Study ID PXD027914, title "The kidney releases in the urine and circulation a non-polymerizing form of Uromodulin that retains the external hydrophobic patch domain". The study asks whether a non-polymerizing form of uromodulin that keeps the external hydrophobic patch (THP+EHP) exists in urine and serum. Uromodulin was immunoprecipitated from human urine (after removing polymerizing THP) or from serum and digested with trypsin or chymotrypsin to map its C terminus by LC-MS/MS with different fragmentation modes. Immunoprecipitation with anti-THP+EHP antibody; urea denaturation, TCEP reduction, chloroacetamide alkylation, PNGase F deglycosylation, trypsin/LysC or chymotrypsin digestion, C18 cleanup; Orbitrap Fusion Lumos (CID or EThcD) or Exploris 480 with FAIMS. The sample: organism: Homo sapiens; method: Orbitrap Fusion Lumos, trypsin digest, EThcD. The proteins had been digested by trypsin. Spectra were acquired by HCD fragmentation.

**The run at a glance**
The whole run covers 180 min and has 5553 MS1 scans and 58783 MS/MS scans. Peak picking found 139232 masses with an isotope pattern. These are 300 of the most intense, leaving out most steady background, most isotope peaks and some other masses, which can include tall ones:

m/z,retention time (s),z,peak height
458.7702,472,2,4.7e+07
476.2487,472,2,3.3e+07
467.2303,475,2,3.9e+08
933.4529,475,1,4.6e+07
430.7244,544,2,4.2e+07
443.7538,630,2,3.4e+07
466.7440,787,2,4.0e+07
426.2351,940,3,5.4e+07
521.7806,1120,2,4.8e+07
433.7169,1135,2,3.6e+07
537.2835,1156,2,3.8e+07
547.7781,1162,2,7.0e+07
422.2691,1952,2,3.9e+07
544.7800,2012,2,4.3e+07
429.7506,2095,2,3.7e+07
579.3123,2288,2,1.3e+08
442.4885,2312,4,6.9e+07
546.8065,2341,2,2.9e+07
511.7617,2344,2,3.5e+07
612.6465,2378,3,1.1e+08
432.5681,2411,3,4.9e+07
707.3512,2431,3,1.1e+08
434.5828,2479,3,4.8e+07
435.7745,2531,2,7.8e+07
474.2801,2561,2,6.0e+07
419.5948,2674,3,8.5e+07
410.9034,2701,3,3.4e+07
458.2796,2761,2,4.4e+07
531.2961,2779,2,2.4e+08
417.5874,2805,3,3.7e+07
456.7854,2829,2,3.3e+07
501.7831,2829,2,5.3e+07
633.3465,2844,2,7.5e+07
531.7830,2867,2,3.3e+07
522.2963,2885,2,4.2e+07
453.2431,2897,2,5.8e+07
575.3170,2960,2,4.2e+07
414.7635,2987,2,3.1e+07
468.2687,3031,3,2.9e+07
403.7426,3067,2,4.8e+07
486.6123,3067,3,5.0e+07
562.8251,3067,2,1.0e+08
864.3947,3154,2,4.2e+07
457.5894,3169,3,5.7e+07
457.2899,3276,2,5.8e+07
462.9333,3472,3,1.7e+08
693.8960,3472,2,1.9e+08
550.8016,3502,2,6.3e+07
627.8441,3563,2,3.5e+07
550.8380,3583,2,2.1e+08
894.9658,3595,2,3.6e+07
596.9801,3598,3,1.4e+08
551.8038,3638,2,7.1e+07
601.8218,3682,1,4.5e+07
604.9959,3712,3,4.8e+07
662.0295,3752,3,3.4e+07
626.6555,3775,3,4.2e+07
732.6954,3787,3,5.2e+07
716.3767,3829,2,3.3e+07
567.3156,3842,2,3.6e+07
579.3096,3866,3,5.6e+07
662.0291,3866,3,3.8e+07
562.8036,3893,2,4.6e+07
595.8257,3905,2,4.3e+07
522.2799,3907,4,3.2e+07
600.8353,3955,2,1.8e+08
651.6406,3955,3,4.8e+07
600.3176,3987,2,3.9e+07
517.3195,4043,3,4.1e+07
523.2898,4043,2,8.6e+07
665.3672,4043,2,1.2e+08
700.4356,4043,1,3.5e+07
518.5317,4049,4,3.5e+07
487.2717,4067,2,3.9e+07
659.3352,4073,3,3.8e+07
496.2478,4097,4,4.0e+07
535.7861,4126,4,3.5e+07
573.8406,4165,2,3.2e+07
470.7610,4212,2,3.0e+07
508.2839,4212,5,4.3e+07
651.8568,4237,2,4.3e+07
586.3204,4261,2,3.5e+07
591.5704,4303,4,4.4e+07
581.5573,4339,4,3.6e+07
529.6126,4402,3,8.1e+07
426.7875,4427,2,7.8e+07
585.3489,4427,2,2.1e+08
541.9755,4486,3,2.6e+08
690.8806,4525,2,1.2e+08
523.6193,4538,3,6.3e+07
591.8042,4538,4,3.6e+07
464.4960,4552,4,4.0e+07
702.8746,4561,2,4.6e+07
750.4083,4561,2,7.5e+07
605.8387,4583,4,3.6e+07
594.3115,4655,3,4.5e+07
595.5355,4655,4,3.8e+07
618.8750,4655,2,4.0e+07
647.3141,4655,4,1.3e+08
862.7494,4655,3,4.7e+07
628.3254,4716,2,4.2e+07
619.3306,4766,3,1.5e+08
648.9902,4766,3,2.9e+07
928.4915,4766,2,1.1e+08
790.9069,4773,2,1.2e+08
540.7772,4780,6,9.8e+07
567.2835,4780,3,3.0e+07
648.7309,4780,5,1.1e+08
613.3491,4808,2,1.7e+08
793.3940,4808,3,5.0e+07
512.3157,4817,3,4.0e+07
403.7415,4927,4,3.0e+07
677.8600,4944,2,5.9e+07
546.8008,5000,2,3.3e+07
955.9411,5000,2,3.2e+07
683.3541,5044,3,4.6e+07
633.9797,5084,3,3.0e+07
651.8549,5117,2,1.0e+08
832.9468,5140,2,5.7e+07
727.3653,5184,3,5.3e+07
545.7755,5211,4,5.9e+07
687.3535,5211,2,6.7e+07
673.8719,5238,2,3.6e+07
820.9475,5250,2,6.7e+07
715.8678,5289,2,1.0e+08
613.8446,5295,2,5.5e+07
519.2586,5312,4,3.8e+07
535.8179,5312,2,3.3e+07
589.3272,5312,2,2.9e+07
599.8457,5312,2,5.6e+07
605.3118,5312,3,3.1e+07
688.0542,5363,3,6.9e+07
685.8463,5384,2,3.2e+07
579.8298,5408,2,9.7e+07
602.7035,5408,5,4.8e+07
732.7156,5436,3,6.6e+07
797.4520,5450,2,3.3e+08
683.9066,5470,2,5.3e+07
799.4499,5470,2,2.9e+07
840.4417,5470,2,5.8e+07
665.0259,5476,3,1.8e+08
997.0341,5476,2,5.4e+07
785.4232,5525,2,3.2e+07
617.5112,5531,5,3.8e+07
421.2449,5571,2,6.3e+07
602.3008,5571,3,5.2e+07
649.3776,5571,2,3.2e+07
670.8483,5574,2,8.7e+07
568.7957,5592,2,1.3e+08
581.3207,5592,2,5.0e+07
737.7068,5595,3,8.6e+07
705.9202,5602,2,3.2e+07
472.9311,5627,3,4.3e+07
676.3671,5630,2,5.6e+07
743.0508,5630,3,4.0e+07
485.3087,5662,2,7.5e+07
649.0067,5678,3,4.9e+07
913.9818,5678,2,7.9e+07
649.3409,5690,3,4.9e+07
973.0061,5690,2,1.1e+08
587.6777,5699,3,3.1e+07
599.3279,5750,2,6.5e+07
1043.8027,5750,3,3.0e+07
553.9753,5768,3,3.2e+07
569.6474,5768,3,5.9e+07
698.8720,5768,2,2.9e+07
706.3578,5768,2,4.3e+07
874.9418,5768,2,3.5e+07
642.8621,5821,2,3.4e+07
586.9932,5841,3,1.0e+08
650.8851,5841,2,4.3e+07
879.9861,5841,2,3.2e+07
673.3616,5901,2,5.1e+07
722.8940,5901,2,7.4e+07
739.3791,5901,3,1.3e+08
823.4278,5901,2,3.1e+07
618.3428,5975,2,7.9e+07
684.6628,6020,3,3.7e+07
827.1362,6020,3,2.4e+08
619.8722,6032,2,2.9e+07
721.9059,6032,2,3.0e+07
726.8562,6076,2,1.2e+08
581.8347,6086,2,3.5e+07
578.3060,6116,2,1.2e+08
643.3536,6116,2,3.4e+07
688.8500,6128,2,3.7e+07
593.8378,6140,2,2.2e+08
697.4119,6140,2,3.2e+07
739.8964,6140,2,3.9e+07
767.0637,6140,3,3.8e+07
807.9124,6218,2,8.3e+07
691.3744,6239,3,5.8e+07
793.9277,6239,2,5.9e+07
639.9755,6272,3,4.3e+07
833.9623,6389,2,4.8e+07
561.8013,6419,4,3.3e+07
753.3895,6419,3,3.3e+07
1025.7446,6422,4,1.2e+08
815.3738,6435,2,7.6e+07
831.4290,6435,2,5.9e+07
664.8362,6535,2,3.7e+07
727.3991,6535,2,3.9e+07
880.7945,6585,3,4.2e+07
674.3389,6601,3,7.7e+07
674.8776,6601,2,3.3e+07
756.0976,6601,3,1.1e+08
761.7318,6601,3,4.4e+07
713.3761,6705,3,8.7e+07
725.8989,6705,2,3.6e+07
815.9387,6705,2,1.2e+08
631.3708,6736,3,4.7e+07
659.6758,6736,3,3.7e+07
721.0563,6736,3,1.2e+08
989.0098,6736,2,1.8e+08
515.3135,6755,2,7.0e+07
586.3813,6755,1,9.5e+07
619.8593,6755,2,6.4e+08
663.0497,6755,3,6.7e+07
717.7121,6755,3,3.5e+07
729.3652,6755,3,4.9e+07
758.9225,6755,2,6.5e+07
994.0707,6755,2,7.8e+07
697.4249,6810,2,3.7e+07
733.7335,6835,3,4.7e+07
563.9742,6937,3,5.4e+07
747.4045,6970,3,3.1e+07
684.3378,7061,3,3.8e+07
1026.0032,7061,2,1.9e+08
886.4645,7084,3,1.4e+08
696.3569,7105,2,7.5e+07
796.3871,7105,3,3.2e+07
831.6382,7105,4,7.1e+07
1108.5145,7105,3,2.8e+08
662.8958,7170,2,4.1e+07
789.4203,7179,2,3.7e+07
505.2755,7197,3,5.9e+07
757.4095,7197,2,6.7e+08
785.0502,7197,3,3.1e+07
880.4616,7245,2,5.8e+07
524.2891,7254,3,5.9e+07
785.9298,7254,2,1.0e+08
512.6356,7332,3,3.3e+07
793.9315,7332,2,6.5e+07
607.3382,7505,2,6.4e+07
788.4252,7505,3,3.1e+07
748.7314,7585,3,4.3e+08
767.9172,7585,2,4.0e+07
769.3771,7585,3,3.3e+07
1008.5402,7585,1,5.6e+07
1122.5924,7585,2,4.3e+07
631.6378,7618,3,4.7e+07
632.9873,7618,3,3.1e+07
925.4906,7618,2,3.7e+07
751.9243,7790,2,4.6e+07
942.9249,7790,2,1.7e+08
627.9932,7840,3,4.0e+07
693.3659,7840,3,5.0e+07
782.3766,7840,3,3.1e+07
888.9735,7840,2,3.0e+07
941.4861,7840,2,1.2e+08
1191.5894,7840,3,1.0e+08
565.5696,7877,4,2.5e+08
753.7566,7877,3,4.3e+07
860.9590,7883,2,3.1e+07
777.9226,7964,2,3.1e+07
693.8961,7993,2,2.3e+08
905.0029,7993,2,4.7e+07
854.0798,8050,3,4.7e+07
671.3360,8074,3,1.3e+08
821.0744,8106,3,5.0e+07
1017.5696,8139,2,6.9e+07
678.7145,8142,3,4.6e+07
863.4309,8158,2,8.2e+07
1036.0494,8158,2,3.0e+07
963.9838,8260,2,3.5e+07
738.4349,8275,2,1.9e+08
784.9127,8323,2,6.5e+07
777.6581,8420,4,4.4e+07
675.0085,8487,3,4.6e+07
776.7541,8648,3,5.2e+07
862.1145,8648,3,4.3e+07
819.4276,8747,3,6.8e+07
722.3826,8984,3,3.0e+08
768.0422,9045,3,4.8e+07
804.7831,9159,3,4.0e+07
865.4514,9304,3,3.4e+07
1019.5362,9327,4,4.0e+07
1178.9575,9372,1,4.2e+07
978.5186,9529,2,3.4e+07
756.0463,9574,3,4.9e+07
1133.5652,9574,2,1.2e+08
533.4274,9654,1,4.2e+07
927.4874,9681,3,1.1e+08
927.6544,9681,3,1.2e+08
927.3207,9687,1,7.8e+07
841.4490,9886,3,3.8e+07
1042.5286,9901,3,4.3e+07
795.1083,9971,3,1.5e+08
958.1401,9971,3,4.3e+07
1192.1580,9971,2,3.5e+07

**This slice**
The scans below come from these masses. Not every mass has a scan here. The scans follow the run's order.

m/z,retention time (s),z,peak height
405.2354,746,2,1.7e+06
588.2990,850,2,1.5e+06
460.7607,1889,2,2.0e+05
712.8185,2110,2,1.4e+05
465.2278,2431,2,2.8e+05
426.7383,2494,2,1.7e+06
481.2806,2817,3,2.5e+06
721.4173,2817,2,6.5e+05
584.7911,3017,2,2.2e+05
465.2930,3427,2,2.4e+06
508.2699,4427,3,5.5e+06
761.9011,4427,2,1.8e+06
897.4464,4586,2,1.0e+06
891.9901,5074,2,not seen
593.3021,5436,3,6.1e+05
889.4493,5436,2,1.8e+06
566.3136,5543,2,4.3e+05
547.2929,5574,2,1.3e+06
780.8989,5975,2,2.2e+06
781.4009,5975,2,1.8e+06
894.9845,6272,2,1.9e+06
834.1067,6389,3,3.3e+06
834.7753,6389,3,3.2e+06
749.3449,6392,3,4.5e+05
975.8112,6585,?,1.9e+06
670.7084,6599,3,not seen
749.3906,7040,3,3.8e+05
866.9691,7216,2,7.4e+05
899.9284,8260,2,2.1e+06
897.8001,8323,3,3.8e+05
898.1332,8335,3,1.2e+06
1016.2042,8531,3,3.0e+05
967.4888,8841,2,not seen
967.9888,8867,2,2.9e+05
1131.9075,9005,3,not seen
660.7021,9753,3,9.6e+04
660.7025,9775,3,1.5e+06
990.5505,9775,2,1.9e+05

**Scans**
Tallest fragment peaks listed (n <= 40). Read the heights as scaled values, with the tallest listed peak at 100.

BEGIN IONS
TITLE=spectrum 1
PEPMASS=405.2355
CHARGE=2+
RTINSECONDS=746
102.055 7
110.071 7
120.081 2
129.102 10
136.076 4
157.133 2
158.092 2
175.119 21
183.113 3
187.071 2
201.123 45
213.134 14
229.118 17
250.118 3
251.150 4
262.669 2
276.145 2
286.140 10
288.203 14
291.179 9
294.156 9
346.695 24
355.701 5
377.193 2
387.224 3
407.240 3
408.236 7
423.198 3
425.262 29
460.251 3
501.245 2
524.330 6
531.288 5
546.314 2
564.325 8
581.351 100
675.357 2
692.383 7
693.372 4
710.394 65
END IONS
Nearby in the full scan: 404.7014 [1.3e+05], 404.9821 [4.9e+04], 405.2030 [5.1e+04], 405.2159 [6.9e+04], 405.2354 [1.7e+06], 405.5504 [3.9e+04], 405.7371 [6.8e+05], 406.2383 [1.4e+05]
Interpretation: VEGVHLR (prob. 99%)
Fragment annotation:
y1+	175.119
y2+	288.203
y3+	425.262
y4+	524.330
y4++	262.669
y5+	581.351
y5++	291.179
y6+	710.394
y6++	355.701
b2+	229.118
b3+	286.140
y1-NH3+	158.092
y3-NH3+	408.236
y5-NH3+	564.325
y6-H2O+	692.383
y6-NH3+	693.372
y6-H2O++	346.695
a2+	201.123
int EG	187.071
int HL	251.150
int GVH	294.156
int GVHL	407.240
int EGVH	423.198
E immonium	102.055
H immonium	110.071

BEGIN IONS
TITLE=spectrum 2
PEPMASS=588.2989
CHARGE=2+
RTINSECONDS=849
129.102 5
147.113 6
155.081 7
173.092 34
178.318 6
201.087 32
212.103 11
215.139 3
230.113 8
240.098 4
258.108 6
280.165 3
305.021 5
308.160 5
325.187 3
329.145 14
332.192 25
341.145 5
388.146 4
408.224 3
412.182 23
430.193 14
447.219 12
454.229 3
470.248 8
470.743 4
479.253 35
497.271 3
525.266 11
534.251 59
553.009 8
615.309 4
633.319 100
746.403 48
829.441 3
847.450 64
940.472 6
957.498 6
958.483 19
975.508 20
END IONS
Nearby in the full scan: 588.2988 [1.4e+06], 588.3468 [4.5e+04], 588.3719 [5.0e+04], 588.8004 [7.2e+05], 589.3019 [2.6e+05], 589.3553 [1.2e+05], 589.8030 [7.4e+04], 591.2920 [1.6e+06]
Interpretation: AEQTIVSDGQK (prob. 99%)
Fragment annotation:
y1+	147.113
y3+	332.192
y4+	447.219
y5+	534.251
y6+	633.319
y7+	746.403
y8+	847.450
y9+	975.508
b2+	201.087
b3+	329.145
b4+	430.193
y1-H2O+	129.102
y6-H2O+	615.309
y6-H2O++	308.160
y8-H2O+	829.441
y9-H2O+	957.498
y9-NH3+	958.483
y9-H2O++	479.253
b4-H2O+	412.182
b5-H2O+	525.266
a2+	173.092
int QT-H2O	212.103
int TI	215.139
int QT	230.113
int EQ-H2O	240.098
int EQ	258.108
int SDGQ	388.146

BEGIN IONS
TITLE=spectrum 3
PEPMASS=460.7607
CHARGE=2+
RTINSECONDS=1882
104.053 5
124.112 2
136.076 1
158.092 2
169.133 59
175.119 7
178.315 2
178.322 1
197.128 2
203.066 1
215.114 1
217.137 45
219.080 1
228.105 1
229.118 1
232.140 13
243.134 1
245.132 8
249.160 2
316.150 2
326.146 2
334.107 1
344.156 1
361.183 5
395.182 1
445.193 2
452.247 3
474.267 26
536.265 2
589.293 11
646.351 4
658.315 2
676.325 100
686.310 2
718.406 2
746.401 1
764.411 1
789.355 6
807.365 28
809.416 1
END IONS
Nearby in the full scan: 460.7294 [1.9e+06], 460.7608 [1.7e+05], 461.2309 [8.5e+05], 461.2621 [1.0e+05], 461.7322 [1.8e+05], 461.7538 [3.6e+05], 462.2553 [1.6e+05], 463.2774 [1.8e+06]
Interpretation: RFTMPIR (prob. 90%)
Fragment annotation:
y1+	175.119
y6+	764.411
b4+	536.265
b6+	746.401
y1-NH3+	158.092
a6+	718.406
precursor-NH3++	452.247
M immonium	104.053
Probably mixed in: LMSDLEGR [z=2] - y2+ 232.140, b2+ 245.132, y3+ 361.183, y4+ 474.267, y5+ 589.293, y6+ 676.325, y7+ 807.365

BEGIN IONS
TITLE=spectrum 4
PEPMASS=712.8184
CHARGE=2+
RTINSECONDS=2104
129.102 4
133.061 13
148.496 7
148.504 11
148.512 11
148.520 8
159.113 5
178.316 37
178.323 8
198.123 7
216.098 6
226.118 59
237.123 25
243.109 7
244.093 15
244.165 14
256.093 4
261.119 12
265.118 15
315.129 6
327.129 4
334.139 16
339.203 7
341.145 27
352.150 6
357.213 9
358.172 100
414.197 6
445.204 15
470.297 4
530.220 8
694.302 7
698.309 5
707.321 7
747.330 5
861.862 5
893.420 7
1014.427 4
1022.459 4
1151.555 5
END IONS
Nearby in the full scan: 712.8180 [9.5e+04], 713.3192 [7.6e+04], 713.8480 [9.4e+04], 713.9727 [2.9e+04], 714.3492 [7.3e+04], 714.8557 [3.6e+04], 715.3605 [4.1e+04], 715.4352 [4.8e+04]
Interpretation: TYSVNEANTSPQN (prob. 99%)
Fragment annotation:
y1+	133.061
y2+	261.119
y3+	358.172
y4+	445.204
b2+	265.118
b3+	352.150
b6+	694.302
y2-H2O+	243.109
y2-NH3+	244.093
y3-NH3+	341.145
b3-H2O+	334.139
b7-H2O+	747.330
a2+	237.123
int PQ-CO	198.123
int NT	216.098
int PQ	226.118
int NEA	315.129
int VNEA	414.197

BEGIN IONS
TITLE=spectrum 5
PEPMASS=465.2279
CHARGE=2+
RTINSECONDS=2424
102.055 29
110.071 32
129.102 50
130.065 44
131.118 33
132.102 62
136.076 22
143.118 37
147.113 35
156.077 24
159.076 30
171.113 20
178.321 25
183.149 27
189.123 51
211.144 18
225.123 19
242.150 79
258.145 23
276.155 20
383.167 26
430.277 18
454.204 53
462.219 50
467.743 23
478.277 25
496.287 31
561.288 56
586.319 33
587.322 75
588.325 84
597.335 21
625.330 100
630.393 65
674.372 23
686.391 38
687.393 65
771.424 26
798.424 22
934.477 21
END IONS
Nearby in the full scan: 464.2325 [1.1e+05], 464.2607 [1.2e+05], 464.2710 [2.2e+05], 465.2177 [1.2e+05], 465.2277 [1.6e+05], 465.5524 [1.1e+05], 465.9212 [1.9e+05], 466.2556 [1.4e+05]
Interpretation: SSAHAWTGL (prob. 80%)
Fragment annotation:
y1+	132.102
y2+	189.123
b4+	383.167
b5+	454.204
y2-H2O+	171.113
H immonium	110.071

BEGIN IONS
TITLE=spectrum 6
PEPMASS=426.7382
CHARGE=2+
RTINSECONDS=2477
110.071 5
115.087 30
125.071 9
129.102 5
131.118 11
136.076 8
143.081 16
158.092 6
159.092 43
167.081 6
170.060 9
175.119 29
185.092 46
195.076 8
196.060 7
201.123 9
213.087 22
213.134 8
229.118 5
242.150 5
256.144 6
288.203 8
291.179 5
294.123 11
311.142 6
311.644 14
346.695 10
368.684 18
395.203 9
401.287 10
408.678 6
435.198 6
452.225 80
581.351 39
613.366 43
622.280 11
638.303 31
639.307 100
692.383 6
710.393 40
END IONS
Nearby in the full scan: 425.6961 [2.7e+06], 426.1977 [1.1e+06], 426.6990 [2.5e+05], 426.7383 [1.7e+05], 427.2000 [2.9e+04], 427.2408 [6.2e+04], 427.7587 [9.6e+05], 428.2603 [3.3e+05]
Relative to scan 1, the neutral mass is about 43.01 Da heavier. The peaks in common include that scan's y1+, y2+, y5+, y5++ and y6+.
Interpretation: [Carbamyl]-VEGVHLR (prob. 85%)
Fragment annotation:
y1+	175.119
y2+	288.203
y5+	581.351
y5++	291.179
y6+	710.393
b1+	143.081
y1-NH3+	158.092
y6-H2O+	692.383
y6-H2O++	346.695
a1+	115.087
H immonium	110.071

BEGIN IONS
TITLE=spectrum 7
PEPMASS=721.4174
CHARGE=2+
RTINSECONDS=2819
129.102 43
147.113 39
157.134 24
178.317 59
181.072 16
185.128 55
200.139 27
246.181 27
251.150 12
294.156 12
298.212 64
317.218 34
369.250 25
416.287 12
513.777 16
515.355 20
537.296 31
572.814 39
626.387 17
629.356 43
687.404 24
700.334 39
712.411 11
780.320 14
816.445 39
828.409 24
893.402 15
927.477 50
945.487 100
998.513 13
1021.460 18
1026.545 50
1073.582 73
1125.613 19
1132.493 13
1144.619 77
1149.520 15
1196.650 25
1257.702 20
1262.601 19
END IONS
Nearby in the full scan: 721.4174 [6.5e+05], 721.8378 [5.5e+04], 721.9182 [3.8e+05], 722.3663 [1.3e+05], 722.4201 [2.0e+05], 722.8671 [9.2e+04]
Interpretation: ALIAKEEGDVVAVK (prob. 99%)
Fragment annotation:
y1+	147.113
y2+	246.181
y3+	317.218
y4+	416.287
y5+	515.355
y7+	687.404
y8+	816.445
y9+	945.487
y10+	1073.582
y10++	537.296
y11+	1144.619
y11++	572.814
y12+	1257.702
y12++	629.356
b2+	185.128
b3+	298.212
b4+	369.250
b6+	626.387
b9+	927.477
b10+	1026.545
b10++	513.777
b11+	1125.613
b12+	1196.650
y1-H2O+	129.102
a2+	157.134
precursor-H2O++	712.411
int AK	200.139

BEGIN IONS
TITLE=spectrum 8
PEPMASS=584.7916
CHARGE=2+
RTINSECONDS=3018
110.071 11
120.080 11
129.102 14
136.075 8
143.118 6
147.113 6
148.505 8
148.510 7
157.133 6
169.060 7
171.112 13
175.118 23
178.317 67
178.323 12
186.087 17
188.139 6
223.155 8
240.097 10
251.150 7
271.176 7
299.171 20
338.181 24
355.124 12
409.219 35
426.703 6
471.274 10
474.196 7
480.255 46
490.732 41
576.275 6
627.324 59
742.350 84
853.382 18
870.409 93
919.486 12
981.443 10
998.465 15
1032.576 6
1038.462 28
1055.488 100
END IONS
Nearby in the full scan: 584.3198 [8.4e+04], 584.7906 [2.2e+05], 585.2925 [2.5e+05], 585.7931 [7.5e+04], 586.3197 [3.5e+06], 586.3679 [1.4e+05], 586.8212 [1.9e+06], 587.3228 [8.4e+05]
Interpretation: IGQQDFAAYR (prob. 99%)
Fragment annotation:
y1+	175.118
y2+	338.181
y3+	409.219
y4+	480.255
y5+	627.324
y6+	742.350
y7+	870.409
y8+	998.465
y9+	1055.488
b2+	171.112
b3+	299.171
y7-NH3+	853.382
y7-H2O++	426.703
y8-NH3+	981.443
y8-H2O++	490.732
y9-NH3+	1038.462
a2+	143.118
a3+	271.176
precursor-NH3++	576.275
int GQ	186.087
F immonium	120.080
Y immonium	136.075

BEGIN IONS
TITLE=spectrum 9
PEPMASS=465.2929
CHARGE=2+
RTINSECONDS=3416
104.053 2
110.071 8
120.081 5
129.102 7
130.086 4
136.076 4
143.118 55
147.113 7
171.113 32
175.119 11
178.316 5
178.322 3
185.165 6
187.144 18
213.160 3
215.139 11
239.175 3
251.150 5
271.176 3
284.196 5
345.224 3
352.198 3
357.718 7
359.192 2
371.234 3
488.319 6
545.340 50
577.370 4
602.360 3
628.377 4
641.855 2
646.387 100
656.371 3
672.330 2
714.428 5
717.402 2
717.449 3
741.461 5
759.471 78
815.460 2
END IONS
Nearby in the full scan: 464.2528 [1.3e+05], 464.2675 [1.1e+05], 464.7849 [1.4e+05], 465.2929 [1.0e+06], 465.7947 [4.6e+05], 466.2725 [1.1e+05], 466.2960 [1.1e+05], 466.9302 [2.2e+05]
Interpretation: AVITGSLLR (prob. 99%)
Fragment annotation:
y1+	175.119
y4+	488.319
y5+	545.340
y6+	646.387
y7+	759.471
b2+	171.113
b3+	284.196
y2-NH3+	271.176
y6-H2O+	628.377
y7-H2O+	741.461
y7-H2O++	371.234
a2+	143.118
int VI-CO	185.165
int IT-CO	187.144
int VI	213.160
int IT	215.139
int ITGS	359.192

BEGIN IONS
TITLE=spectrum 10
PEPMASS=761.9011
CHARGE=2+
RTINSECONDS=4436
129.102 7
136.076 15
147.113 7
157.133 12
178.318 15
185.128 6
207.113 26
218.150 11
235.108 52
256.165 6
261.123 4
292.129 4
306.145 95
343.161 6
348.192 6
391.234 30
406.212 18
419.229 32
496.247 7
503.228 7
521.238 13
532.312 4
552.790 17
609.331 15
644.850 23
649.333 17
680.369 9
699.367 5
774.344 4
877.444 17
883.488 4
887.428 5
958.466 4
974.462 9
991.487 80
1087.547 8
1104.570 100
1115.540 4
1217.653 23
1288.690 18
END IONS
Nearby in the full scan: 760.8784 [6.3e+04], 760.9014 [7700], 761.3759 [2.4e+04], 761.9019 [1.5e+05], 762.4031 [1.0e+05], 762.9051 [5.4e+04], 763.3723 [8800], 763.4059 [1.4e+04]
Interpretation: YAAIINDIKDGMAK (prob. 99%)
Fragment annotation:
y1+	147.113
y2+	218.150
y4+	406.212
y5+	521.238
y6+	649.333
y8+	877.444
y9+	991.487
y9++	496.247
y10+	1104.570
y10++	552.790
y11+	1217.653
y11++	609.331
y12+	1288.690
y12++	644.850
y13++	680.369
b2+	235.108
b3+	306.145
b4+	419.229
b5+	532.312
y1-H2O+	129.102
y5-H2O+	503.228
y9-NH3+	974.462
y10-NH3+	1087.547
a2+	207.113
a4+	391.234
int AI-CO	157.133
int AI	185.128
int AAI	256.165
int IND	343.161
Y immonium	136.076

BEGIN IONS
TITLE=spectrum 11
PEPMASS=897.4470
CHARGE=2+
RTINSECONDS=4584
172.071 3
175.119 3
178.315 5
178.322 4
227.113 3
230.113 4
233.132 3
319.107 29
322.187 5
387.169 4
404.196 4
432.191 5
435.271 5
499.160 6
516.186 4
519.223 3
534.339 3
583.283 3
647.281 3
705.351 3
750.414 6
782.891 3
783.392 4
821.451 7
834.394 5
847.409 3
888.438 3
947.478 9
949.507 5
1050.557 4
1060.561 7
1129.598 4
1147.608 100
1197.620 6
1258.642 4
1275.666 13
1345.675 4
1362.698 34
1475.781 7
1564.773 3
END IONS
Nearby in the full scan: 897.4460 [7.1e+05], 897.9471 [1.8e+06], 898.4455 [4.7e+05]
Interpretation: GNM[Oxidation]ISQPTQASEVIFR (prob. 99%)
Fragment annotation:
y1+	175.119
y2+	322.187
y3+	435.271
y4+	534.339
y6+	750.414
y7+	821.451
y8+	949.507
y9+	1050.557
y10+	1147.608
y11+	1275.666
y12+	1362.698
y13+	1475.781
b2+	172.071
b3+	319.107
b4+	432.191
b5+	519.223
b6+	647.281
y10-H2O+	1129.598
y11-NH3+	1258.642
y12-NH3+	1345.675
b6-CH4SO+	583.283
a4+	404.196
precursor-H2O++	888.438
int TQ	230.113

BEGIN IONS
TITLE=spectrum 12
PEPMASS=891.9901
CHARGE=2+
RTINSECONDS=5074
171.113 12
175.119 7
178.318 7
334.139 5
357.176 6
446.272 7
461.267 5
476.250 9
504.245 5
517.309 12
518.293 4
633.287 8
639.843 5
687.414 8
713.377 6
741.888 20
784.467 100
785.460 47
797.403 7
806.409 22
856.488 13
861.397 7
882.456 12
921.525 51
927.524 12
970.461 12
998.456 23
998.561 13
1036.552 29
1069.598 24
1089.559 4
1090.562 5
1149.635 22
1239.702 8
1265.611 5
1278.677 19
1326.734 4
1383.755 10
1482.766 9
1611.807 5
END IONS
Interpretation: GLSAAGSGIAAAAPGIGNSIK (prob. 70%) / GLSAAGSGIAAAAPGIGNSLK (prob. 30%)
Leucine and isoleucine cannot be told apart here.
Fragment annotation under the best match:
y4+	461.267
y5+	518.293
y9+	856.488
y10+	927.524
y11+	998.561
y12+	1069.598
y14+	1239.702
y15+	1326.734
y16+	1383.755
b2+	171.113

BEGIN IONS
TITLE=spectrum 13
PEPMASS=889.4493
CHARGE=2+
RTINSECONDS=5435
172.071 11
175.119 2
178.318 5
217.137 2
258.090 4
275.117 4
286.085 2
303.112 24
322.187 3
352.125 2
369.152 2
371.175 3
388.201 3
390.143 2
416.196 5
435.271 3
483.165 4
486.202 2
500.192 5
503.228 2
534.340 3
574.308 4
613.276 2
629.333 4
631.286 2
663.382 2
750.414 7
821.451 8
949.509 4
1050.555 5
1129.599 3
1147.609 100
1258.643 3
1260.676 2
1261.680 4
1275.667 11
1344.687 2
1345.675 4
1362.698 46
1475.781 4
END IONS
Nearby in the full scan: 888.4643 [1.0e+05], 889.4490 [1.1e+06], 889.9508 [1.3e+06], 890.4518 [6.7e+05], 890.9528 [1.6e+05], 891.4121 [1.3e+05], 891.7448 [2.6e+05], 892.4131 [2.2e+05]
Compared with scan 11, the neutral mass is about 16.00 Da lighter. Recurring here: that scan's y6+, y7+, y8+, y9+, y10+, y11+, y12+ and y13+. Moved by the same mass: scan 11's b3+ to 303.112, b4+ to 416.196, b5+ to 503.228, b6+ to 631.286.
Interpretation: GNMISQPTQASEVIFR (prob. 99%)
Fragment annotation:
y1+	175.119
y2+	322.187
y3+	435.271
y4+	534.340
y5+	663.382
y6+	750.414
y7+	821.451
y8+	949.509
y9+	1050.555
y10+	1147.609
y10++	574.308
y11+	1275.667
y12+	1362.698
y13+	1475.781
b2+	172.071
b3+	303.112
b4+	416.196
b5+	503.228
b6+	631.286
y10-H2O+	1129.599
y11-NH3+	1258.643
y11-H2O++	629.333
y12-H2O+	1344.687
y12-NH3+	1345.675
b3-NH3+	286.085
b5-NH3+	486.202
b6-H2O+	613.276
a3+	275.117
a4+	388.201

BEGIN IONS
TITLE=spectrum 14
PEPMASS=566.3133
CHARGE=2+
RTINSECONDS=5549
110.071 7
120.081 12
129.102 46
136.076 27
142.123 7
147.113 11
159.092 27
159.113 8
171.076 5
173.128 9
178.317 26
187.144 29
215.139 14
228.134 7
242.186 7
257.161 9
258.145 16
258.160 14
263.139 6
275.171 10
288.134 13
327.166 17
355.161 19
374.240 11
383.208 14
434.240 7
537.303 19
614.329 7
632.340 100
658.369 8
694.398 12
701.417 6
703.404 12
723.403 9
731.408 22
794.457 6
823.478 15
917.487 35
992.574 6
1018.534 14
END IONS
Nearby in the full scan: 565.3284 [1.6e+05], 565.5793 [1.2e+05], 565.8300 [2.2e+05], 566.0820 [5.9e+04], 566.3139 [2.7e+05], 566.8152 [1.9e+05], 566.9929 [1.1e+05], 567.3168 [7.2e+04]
Interpretation: ITWVPTTWK (prob. 99%)
Fragment annotation:
y1+	147.113
y3+	434.240
y5+	632.340
y6+	731.408
y7+	917.487
y8+	1018.534
b2+	215.139
y1-H2O+	129.102
y5-H2O+	614.329
b3-H2O+	383.208
a2+	187.144
int TW	288.134
W immonium	159.092

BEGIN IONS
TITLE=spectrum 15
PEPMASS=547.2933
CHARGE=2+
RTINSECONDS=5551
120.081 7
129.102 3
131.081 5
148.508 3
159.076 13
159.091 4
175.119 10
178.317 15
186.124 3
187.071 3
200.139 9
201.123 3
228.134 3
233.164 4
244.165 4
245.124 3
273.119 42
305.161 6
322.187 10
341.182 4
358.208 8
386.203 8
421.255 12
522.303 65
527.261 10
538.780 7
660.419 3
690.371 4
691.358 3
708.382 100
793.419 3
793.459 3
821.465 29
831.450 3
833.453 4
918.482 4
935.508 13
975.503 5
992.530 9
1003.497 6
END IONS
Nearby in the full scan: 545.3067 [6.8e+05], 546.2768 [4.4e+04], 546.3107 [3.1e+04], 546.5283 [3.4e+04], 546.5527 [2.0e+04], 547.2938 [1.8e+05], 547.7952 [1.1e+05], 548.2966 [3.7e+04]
Interpretation: TGNLWTVFR (prob. 99%)
Fragment annotation:
y1+	175.119
y2+	322.187
y3+	421.255
y4+	522.303
y5+	708.382
y6+	821.465
y7+	935.508
y8+	992.530
b2+	159.076
b3+	273.119
b4+	386.203
y2-NH3+	305.161
y5-H2O+	690.371
y5-NH3+	691.358
y7-NH3+	918.482
y8-NH3+	975.503
a2+	131.081
a3+	245.124
a4+	358.208
precursor-NH3++	538.780
int NL-CO	200.139
int TV	201.123
int NL	228.134
F immonium	120.081
W immonium	159.091

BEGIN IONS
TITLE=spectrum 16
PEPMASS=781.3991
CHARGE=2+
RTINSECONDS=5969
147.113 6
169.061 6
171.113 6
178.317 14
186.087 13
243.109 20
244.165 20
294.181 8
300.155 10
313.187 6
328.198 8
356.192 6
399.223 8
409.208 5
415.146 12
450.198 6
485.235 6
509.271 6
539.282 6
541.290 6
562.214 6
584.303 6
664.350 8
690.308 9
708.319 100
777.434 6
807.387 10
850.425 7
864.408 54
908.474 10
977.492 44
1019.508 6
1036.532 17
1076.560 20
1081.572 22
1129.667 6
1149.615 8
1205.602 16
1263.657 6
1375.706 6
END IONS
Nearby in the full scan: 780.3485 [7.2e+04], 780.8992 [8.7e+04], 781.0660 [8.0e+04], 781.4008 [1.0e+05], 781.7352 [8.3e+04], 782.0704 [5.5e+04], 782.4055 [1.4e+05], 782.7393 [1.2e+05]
Interpretation: GQGLEVIGVPSDDFK with an M+1 precursor (prob. 95%) / GQGLEVLGVPSDDFK with an M+1 precursor (prob. 5%)
Leucine and isoleucine cannot be told apart here.
Fragment annotation under the best match:
y1+	147.113
y2+	294.181
y3+	409.208
y6+	708.319
y7+	807.387
y8+	864.408
y9+	977.492
y10+	1076.560
y11+	1205.602
y13+	1375.706
b2+	186.087
b3+	243.109
b4+	356.192
b5+	485.235
b6+	584.303
y6-H2O+	690.308
b2-NH3+	169.061
a4+	328.198
int GL	171.113
int GLE	300.155
int GLEV	399.223
int PSDD	415.146
int PSDDF	562.214

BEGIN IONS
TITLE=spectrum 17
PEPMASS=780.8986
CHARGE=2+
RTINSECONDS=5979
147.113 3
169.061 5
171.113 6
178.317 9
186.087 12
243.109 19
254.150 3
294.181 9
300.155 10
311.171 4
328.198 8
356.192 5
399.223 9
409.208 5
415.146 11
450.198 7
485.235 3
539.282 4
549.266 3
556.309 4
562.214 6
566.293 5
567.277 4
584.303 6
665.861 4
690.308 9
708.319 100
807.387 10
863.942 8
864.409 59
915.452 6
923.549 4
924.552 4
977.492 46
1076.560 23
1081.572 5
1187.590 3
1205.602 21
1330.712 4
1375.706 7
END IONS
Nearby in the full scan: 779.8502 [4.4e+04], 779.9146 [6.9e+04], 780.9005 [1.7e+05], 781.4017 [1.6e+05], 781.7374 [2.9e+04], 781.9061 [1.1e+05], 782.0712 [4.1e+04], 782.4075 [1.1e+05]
Interpretation: GQGLEVIGVPSDDFK (prob. 98%)
Fragment annotation:
y1+	147.113
y2+	294.181
y3+	409.208
y6+	708.319
y7+	807.387
y8+	864.409
y9+	977.492
y10+	1076.560
y11+	1205.602
y13+	1375.706
b2+	186.087
b3+	243.109
b4+	356.192
b5+	485.235
b6+	584.303
y6-H2O+	690.308
y11-H2O+	1187.590
b2-NH3+	169.061
b6-H2O+	566.293
b6-NH3+	567.277
a4+	328.198
a6+	556.309
int GL	171.113
int GVP	254.150
int GLE	300.155
int GLEV	399.223
int PSDD	415.146
int PSDDF	562.214

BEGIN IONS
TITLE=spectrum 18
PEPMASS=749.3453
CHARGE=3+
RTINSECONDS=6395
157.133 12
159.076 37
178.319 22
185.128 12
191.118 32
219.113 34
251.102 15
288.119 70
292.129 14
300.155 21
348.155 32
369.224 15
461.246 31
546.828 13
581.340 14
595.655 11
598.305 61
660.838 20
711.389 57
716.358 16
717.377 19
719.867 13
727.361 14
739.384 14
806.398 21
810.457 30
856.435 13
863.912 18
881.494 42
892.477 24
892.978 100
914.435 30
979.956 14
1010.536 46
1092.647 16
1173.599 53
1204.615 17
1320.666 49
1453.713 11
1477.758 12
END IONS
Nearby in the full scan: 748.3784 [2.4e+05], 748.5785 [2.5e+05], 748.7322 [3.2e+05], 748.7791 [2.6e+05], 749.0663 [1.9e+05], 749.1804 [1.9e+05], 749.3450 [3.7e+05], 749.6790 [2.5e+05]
Interpretation: TGEMTDYQFYEAVIHSQAR (prob. 99%)
Fragment annotation:
y4+	461.246
y5+	598.305
y6+	711.389
y7+	810.457
y8+	881.494
y9+	1010.536
y10+	1173.599
y11+	1320.666
y11++	660.838
y13++	806.398
y14++	863.912
y15++	914.435
y16++	979.956
b2+	159.076
b3+	288.119
y12-NH3++	716.358
int YQ	292.129
int EAV	300.155

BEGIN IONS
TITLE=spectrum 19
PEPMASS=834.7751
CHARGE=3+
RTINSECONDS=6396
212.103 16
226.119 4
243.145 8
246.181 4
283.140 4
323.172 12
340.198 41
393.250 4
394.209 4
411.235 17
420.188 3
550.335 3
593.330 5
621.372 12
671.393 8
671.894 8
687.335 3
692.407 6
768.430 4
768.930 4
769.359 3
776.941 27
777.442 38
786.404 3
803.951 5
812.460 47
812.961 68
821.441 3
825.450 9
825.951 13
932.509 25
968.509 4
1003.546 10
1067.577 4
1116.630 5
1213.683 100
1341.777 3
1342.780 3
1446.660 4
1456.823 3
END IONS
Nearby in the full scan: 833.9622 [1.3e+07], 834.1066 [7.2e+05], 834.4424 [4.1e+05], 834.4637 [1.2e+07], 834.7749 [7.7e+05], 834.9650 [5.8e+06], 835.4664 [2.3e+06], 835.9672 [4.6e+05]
Interpretation: ALLTVVTTGVVGETYNIGGHNEQK with an M+2 precursor (prob. 45%)
Fragment annotation:
y7+	769.359
y13+	1446.660
b14+	1341.777
b14+ isotope	1342.780

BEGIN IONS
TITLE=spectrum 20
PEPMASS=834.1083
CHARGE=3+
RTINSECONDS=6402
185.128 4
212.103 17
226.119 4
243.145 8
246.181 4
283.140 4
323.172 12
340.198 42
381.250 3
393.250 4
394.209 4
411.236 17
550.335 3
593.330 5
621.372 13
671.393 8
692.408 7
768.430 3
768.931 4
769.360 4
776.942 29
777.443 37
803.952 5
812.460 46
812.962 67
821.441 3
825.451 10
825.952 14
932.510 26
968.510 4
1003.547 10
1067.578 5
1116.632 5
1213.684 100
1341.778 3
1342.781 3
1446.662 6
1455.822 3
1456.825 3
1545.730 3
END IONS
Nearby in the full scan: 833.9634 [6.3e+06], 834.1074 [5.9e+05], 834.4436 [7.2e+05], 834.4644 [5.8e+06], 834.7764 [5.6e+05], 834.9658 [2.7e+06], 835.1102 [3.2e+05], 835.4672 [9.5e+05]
Interpretation: ALLTVVTTGVVGETYNIGGHNEQK (prob. 60%)
Fragment annotation:
y7+	769.360
y13+	1446.662
y14+	1545.730
b2+	185.128
b4-H2O+	381.250

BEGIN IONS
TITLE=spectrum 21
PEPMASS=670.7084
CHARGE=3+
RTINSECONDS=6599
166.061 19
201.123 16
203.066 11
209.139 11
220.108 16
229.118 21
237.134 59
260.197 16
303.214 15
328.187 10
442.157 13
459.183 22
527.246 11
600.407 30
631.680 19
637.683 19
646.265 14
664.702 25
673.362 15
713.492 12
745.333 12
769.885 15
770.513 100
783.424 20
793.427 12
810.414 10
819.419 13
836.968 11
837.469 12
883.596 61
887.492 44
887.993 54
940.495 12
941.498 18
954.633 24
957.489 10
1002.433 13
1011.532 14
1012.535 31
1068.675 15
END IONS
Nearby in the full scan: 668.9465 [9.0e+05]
Interpretation: VHTQLSDEMIRDIVLLK (prob. 90%)
Fragment annotation:
y2+	260.197
y14++	836.968
y15++	887.492
y16+++	637.683
b2+	237.134
b13++	769.885
b14++	819.419
b14-H2O++	810.414
a2+	209.139
precursor-H2O+++	664.702
int DIV	328.187
y14++ isotope	837.469
y15++ isotope	887.993

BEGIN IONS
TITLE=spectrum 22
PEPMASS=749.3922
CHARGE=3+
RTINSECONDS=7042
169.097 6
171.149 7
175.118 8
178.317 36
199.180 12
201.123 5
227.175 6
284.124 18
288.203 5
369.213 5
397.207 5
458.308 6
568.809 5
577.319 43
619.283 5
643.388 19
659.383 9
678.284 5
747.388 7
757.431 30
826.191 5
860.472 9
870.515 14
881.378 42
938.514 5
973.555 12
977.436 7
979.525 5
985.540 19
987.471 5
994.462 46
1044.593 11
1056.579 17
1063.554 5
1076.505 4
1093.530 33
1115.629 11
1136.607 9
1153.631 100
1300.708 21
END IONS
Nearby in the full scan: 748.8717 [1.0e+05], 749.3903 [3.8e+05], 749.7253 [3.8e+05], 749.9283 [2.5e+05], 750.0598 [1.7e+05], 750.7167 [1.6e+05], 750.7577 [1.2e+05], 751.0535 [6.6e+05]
Interpretation: KNFNDFDIVPADLNGQAVLR (prob. 99%)
Fragment annotation:
y1+	175.118
y2+	288.203
y4+	458.308
y6+	643.388
y7+	757.431
y8+	870.515
y9+	985.540
y10+	1056.579
y11+	1153.631
y11++	577.319
b5+	619.283
b7+	881.378
b8+	994.462
b9+	1093.530
y11-NH3+	1136.607
y11-NH3++	568.809
b8-NH3+	977.436
b9-NH3+	1076.505
int PA	169.097
int PAD	284.124
int PADL	397.207
Probably mixed in: VVGGAAALLEEVAATK [z=2] - y7+ 747.388, y8+ 860.472, y9+ 973.555, y10+ 1044.593, y11+ 1115.629, y14+ 1300.708

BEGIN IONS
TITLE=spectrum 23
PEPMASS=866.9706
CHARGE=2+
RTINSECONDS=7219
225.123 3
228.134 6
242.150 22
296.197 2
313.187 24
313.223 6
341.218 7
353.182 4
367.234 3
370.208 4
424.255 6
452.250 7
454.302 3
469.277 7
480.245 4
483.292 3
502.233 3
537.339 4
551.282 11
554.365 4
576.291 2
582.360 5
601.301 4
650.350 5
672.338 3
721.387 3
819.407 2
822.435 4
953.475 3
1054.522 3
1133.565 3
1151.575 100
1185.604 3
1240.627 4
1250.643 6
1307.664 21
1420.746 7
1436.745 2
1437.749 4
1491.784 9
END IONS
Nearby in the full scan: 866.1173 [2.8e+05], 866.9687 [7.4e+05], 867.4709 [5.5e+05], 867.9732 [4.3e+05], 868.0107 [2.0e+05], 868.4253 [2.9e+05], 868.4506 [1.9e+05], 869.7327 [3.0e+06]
Interpretation: LQALGVPTMTAVAFGEK (prob. 99%)
Fragment annotation:
y4+	480.245
y5+	551.282
y6+	650.350
y7+	721.387
y8+	822.435
y9+	953.475
y10+	1054.522
y11+	1151.575
y11++	576.291
y12+	1250.643
y13+	1307.664
y14+	1420.746
y15+	1491.784
b2+	242.150
b3+	313.187
b5+	483.292
b6+	582.360
y11-H2O+	1133.565
b2-NH3+	225.123
a6+	554.365
int ALGV	341.218
int LGVP	367.234
int QALG	370.208
int PTMTA	502.233
int PTMTAV	601.301

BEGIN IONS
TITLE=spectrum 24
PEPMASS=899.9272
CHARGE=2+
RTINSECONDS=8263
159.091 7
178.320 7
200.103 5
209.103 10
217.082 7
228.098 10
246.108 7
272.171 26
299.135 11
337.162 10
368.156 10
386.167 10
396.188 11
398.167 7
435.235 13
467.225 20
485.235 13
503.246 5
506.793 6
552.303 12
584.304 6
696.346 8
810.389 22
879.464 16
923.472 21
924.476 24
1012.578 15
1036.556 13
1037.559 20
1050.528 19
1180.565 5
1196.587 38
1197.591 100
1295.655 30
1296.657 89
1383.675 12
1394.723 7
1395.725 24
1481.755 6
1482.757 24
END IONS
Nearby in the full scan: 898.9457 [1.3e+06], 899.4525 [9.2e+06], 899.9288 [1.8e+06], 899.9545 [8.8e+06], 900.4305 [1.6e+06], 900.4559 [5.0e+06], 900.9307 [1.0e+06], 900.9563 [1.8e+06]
Interpretation: SEAGAWFGNPMVYLEK (prob. 90%)
Fragment annotation:
y4+	552.303
y7+	879.464
y9+	1050.528
y10+	1197.591
y11+	1383.675
b2+	217.082
y10-NH3+	1180.565
b5-H2O+	398.167
int AGA	200.103
W immonium	159.091

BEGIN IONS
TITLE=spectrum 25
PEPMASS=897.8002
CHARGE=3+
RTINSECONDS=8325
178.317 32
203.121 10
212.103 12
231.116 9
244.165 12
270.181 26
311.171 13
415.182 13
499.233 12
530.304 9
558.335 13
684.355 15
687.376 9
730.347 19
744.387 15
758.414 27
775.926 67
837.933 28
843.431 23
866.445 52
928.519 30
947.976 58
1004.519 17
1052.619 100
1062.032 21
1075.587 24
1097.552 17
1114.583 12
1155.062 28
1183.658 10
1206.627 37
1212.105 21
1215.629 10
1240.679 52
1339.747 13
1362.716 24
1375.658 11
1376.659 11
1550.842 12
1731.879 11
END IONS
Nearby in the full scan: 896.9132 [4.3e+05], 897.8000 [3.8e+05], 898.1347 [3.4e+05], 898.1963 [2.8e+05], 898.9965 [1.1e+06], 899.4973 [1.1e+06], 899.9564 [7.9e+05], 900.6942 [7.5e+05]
Interpretation: VGILDADIYGPSQGVMFGIAEGTRPK (prob. 99%)
Fragment annotation:
y2+	244.165
y5+	558.335
y6+	687.376
y7+	758.414
y9+	928.519
y10+	1075.587
y11+	1206.627
y13+	1362.716
y16++	837.933
y17+	1731.879
y17++	866.445
y18++	947.976
y19++	1004.519
y20++	1062.032
y21++	1097.552
y22++	1155.062
b3+	270.181
b7+	684.355
b11+	1114.583
int VM-CO	203.121
int VM	231.116
int LDAD	415.182

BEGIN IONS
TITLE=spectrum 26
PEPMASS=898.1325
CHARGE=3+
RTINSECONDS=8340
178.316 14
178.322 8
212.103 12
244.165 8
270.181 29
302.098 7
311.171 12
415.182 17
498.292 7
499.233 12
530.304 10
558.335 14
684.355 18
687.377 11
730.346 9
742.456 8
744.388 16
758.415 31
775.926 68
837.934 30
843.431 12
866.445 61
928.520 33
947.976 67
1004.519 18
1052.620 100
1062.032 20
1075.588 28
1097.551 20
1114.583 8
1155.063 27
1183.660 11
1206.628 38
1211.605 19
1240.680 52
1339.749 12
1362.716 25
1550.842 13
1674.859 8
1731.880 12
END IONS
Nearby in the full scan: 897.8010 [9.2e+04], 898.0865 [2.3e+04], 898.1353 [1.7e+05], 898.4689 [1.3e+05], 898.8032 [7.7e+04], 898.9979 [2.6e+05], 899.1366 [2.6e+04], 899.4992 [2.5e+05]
Interpretation: VGILDADIYGPSQGVMFGIAEGTRPK with an M+1 precursor (prob. 99%)
Fragment annotation:
y2+	244.165
y5+	558.335
y6+	687.377
y7+	758.415
y9+	928.520
y10+	1075.588
y11+	1206.628
y13+	1362.716
y16+	1674.859
y16++	837.934
y17+	1731.880
y17++	866.445
y18++	947.976
y19++	1004.519
y20++	1062.032
y21++	1097.551
y22++	1155.063
y23++	1211.605
b3+	270.181
b5+	498.292
b7+	684.355
b11+	1114.583
int DAD	302.098
int LDAD	415.182

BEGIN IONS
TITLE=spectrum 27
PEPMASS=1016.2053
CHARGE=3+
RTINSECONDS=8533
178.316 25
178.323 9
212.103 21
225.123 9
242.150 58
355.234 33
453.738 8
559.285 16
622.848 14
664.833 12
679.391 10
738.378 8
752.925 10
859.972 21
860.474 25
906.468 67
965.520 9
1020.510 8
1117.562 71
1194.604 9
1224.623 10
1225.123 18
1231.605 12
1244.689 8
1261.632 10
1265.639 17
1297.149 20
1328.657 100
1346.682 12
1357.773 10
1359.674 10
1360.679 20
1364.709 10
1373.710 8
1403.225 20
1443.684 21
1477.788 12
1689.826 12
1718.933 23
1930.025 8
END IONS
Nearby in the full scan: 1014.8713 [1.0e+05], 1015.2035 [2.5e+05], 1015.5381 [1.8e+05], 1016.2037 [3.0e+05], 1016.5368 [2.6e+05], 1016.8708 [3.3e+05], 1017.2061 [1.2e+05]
Interpretation: LQLVAAFNHLHIFVDPNPNPATSFVER (prob. 99%)
Fragment annotation:
y6+	738.378
y8+	906.468
y8++	453.738
y9+	1020.510
y10+	1117.562
y10++	559.285
y11+	1231.605
y12+	1328.657
y12++	664.833
y13+	1443.684
y15+	1689.826
y22++	1261.632
y23++	1297.149
y24++	1346.682
y25++	1403.225
b2+	242.150
b3+	355.234
b11+	1244.689
b11++	622.848
b12+	1357.773
b12++	679.391
b13++	752.925
b15+	1718.933
b15++	859.972
b17+	1930.025
b17++	965.520
b2-NH3+	225.123
int PN	212.103
b15++ isotope	860.474

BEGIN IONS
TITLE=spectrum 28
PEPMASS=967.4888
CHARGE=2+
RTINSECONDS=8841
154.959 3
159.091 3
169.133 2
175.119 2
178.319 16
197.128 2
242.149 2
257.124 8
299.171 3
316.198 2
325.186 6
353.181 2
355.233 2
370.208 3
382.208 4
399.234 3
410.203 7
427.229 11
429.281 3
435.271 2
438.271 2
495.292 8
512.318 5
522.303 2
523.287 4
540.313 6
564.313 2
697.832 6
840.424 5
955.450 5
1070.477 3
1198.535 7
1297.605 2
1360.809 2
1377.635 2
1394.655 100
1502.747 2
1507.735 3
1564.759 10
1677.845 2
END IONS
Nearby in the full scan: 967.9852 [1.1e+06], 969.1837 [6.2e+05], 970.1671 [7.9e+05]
Interpretation: AGQLGIPVQDDFEEFLR (prob. 99%)
Fragment annotation:
y1+	175.119
y3+	435.271
y4+	564.313
y6+	840.424
y7+	955.450
y8+	1070.477
y9+	1198.535
y10+	1297.605
y11+	1394.655
y11++	697.832
y12+	1507.735
y13+	1564.759
y14+	1677.845
b3+	257.124
b4+	370.208
b5+	427.229
b6+	540.313
y11-NH3+	1377.635
b4-NH3+	353.181
b5-NH3+	410.203
b6-H2O+	522.303
b6-NH3+	523.287
a5+	399.234
a6+	512.318
int PV-CO	169.133
int PV	197.128
int QL	242.149
int GQL	299.171
int PVQ	325.186
int IPVQ	438.271

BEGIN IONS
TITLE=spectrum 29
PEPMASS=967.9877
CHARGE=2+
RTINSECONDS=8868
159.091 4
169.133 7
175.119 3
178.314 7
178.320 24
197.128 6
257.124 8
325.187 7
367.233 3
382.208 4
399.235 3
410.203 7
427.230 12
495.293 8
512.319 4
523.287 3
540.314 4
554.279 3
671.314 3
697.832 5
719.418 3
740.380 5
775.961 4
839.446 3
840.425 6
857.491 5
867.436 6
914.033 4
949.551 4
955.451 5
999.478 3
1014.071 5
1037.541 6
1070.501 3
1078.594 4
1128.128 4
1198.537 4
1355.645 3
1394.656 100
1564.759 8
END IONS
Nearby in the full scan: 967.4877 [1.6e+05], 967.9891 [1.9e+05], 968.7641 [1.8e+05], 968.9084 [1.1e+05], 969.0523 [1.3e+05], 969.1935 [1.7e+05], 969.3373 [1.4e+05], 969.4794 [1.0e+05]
Interpretation: AGQLGIPVQDDFEEFLR with an M+1 precursor (prob. 99%)
Fragment annotation:
y1+	175.119
y6+	840.425
y7+	955.451
y9+	1198.537
y11+	1394.656
y11++	697.832
y13+	1564.759
b3+	257.124
b5+	427.230
b6+	540.314
b5-NH3+	410.203
b6-NH3+	523.287
a5+	399.235
a6+	512.319
int PV-CO	169.133
int PV	197.128
int PVQ	325.187
int GIPV	367.233

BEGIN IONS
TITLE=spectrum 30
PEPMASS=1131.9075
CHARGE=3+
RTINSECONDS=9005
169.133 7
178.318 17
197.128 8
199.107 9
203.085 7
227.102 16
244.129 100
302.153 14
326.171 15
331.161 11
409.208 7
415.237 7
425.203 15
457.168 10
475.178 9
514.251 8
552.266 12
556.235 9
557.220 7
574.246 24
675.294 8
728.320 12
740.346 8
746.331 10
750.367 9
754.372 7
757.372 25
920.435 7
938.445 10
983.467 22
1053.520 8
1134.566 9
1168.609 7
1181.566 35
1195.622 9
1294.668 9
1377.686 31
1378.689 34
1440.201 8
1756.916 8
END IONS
Interpretation: MAVLVTNGQLPYPFGHDTTGYQVNDLAATLGK with an M+2 precursor (prob. 35%) / MAVLVTN[Deamidated]GQLPYPFGHDTTGYQVNDLAATLGK with an M+1 precursor (prob. 15%) / MAVLVTNGQLPYPFGHDTTGYQVN[Deamidated]DLAATLGK with an M+1 precursor (prob. 5%)
The 1 Da shift has two readings: isotope or deamidation.
Fragment annotation under the best match:
y21++	1134.566
b2+	203.085
b3+	302.153
b4+	415.237
y24-H2O++	1294.668

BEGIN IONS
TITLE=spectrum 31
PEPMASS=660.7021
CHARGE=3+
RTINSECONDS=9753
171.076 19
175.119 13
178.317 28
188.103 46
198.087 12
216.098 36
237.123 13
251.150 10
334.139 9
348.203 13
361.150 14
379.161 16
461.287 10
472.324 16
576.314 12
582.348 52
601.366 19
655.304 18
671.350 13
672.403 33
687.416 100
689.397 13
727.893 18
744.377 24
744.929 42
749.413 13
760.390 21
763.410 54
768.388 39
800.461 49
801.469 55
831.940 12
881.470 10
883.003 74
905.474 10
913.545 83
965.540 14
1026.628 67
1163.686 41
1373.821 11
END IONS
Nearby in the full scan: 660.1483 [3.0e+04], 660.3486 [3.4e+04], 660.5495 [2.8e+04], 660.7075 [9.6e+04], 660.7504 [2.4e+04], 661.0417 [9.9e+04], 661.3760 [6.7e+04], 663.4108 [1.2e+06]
Interpretation: NTYLDPLHLLQAELLAR (prob. 99%)
Fragment annotation:
y1+	175.119
y4+	472.324
y5+	601.366
y6+	672.403
y7+	800.461
y8+	913.545
y9+	1026.628
y10+	1163.686
y10++	582.348
y12+	1373.821
y12++	687.416
y13++	744.929
y14++	801.469
y15++	883.003
b2+	216.098
b3+	379.161
b2-H2O+	198.087
b3-H2O+	361.150
a2+	188.103
int LH	251.150
int PLH	348.203
int PLHL	461.287

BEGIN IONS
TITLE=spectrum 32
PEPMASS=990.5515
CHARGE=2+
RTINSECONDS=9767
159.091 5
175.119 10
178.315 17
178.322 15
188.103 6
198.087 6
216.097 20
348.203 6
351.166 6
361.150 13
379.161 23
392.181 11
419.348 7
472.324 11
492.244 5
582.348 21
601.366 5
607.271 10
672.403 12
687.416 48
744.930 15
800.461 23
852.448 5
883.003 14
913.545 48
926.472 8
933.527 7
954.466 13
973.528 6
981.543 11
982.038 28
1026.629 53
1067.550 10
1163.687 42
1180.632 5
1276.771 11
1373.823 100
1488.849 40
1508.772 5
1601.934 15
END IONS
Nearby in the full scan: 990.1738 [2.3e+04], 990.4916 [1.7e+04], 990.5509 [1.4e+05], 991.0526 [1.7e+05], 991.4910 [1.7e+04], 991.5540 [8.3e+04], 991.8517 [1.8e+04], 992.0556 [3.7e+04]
The same neutral mass as scan 31, in a different charge state and at about the same time. Recurring here: scan 31's y8+, y9+, y10+, y10++, y12+, y12++, y13++ and y15++.
Interpretation: NTYLDPLHLLQAELLAR (prob. 99%)
Fragment annotation:
y1+	175.119
y4+	472.324
y5+	601.366
y6+	672.403
y7+	800.461
y8+	913.545
y9+	1026.629
y10+	1163.687
y10++	582.348
y11+	1276.771
y12+	1373.823
y12++	687.416
y13+	1488.849
y13++	744.930
y14+	1601.934
y15++	883.003
y16++	933.527
b2+	216.097
b3+	379.161
b4+	492.244
b5+	607.271
b8+	954.466
b9+	1067.550
b10+	1180.632
b13+	1508.772
b2-H2O+	198.087
b3-H2O+	361.150
a2+	188.103
a3+	351.166
a8+	926.472
precursor-H2O++	981.543
precursor-NH3++	982.038
int PLH	348.203
int YLD	392.181

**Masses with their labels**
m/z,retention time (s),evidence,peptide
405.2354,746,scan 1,VEGVHLR
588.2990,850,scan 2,AEQTIVSDGQK
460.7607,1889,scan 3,RFTMPIR
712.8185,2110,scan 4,TYSVNEANTSPQN
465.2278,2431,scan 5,SSAHAWTGL (uncertain)
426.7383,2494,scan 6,[Carbamyl]-VEGVHLR
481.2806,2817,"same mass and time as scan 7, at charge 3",ALIAKEEGDVVAVK
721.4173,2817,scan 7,ALIAKEEGDVVAVK
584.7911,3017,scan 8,IGQQDFAAYR
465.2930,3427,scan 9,AVITGSLLR
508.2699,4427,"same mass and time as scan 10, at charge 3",YAAIINDIKDGMAK
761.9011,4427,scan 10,YAAIINDIKDGMAK
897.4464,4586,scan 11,GNM[Oxidation]ISQPTQASEVIFR
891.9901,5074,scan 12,GLSAAGSGIAAAAPGIGNSIK (I or L uncertain)
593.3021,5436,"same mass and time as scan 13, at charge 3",GNMISQPTQASEVIFR
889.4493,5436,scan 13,GNMISQPTQASEVIFR
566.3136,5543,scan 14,ITWVPTTWK
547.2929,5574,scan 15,TGNLWTVFR
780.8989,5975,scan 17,GQGLEVIGVPSDDFK
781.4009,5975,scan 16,GQGLEVIGVPSDDFK with an M+1 precursor
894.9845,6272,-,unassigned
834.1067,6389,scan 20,ALLTVVTTGVVGETYNIGGHNEQK (uncertain)
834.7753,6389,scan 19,ALLTVVTTGVVGETYNIGGHNEQK with an M+2 precursor (only a guess)
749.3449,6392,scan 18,TGEMTDYQFYEAVIHSQAR
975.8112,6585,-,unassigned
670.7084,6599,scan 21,VHTQLSDEMIRDIVLLK
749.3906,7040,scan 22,KNFNDFDIVPADLNGQAVLR
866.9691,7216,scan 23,LQALGVPTMTAVAFGEK
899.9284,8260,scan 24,SEAGAWFGNPMVYLEK
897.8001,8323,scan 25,VGILDADIYGPSQGVMFGIAEGTRPK
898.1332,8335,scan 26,VGILDADIYGPSQGVMFGIAEGTRPK with an M+1 precursor
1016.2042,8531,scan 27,LQLVAAFNHLHIFVDPNPNPATSFVER
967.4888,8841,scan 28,AGQLGIPVQDDFEEFLR
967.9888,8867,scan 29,AGQLGIPVQDDFEEFLR with an M+1 precursor
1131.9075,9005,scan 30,MAVLVTNGQLPYPFGHDTTGYQVNDLAATLGK with an M+2 precursor (only a guess)
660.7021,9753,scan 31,NTYLDPLHLLQAELLAR
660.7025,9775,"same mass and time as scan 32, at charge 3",NTYLDPLHLLQAELLAR
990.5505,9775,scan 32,NTYLDPLHLLQAELLAR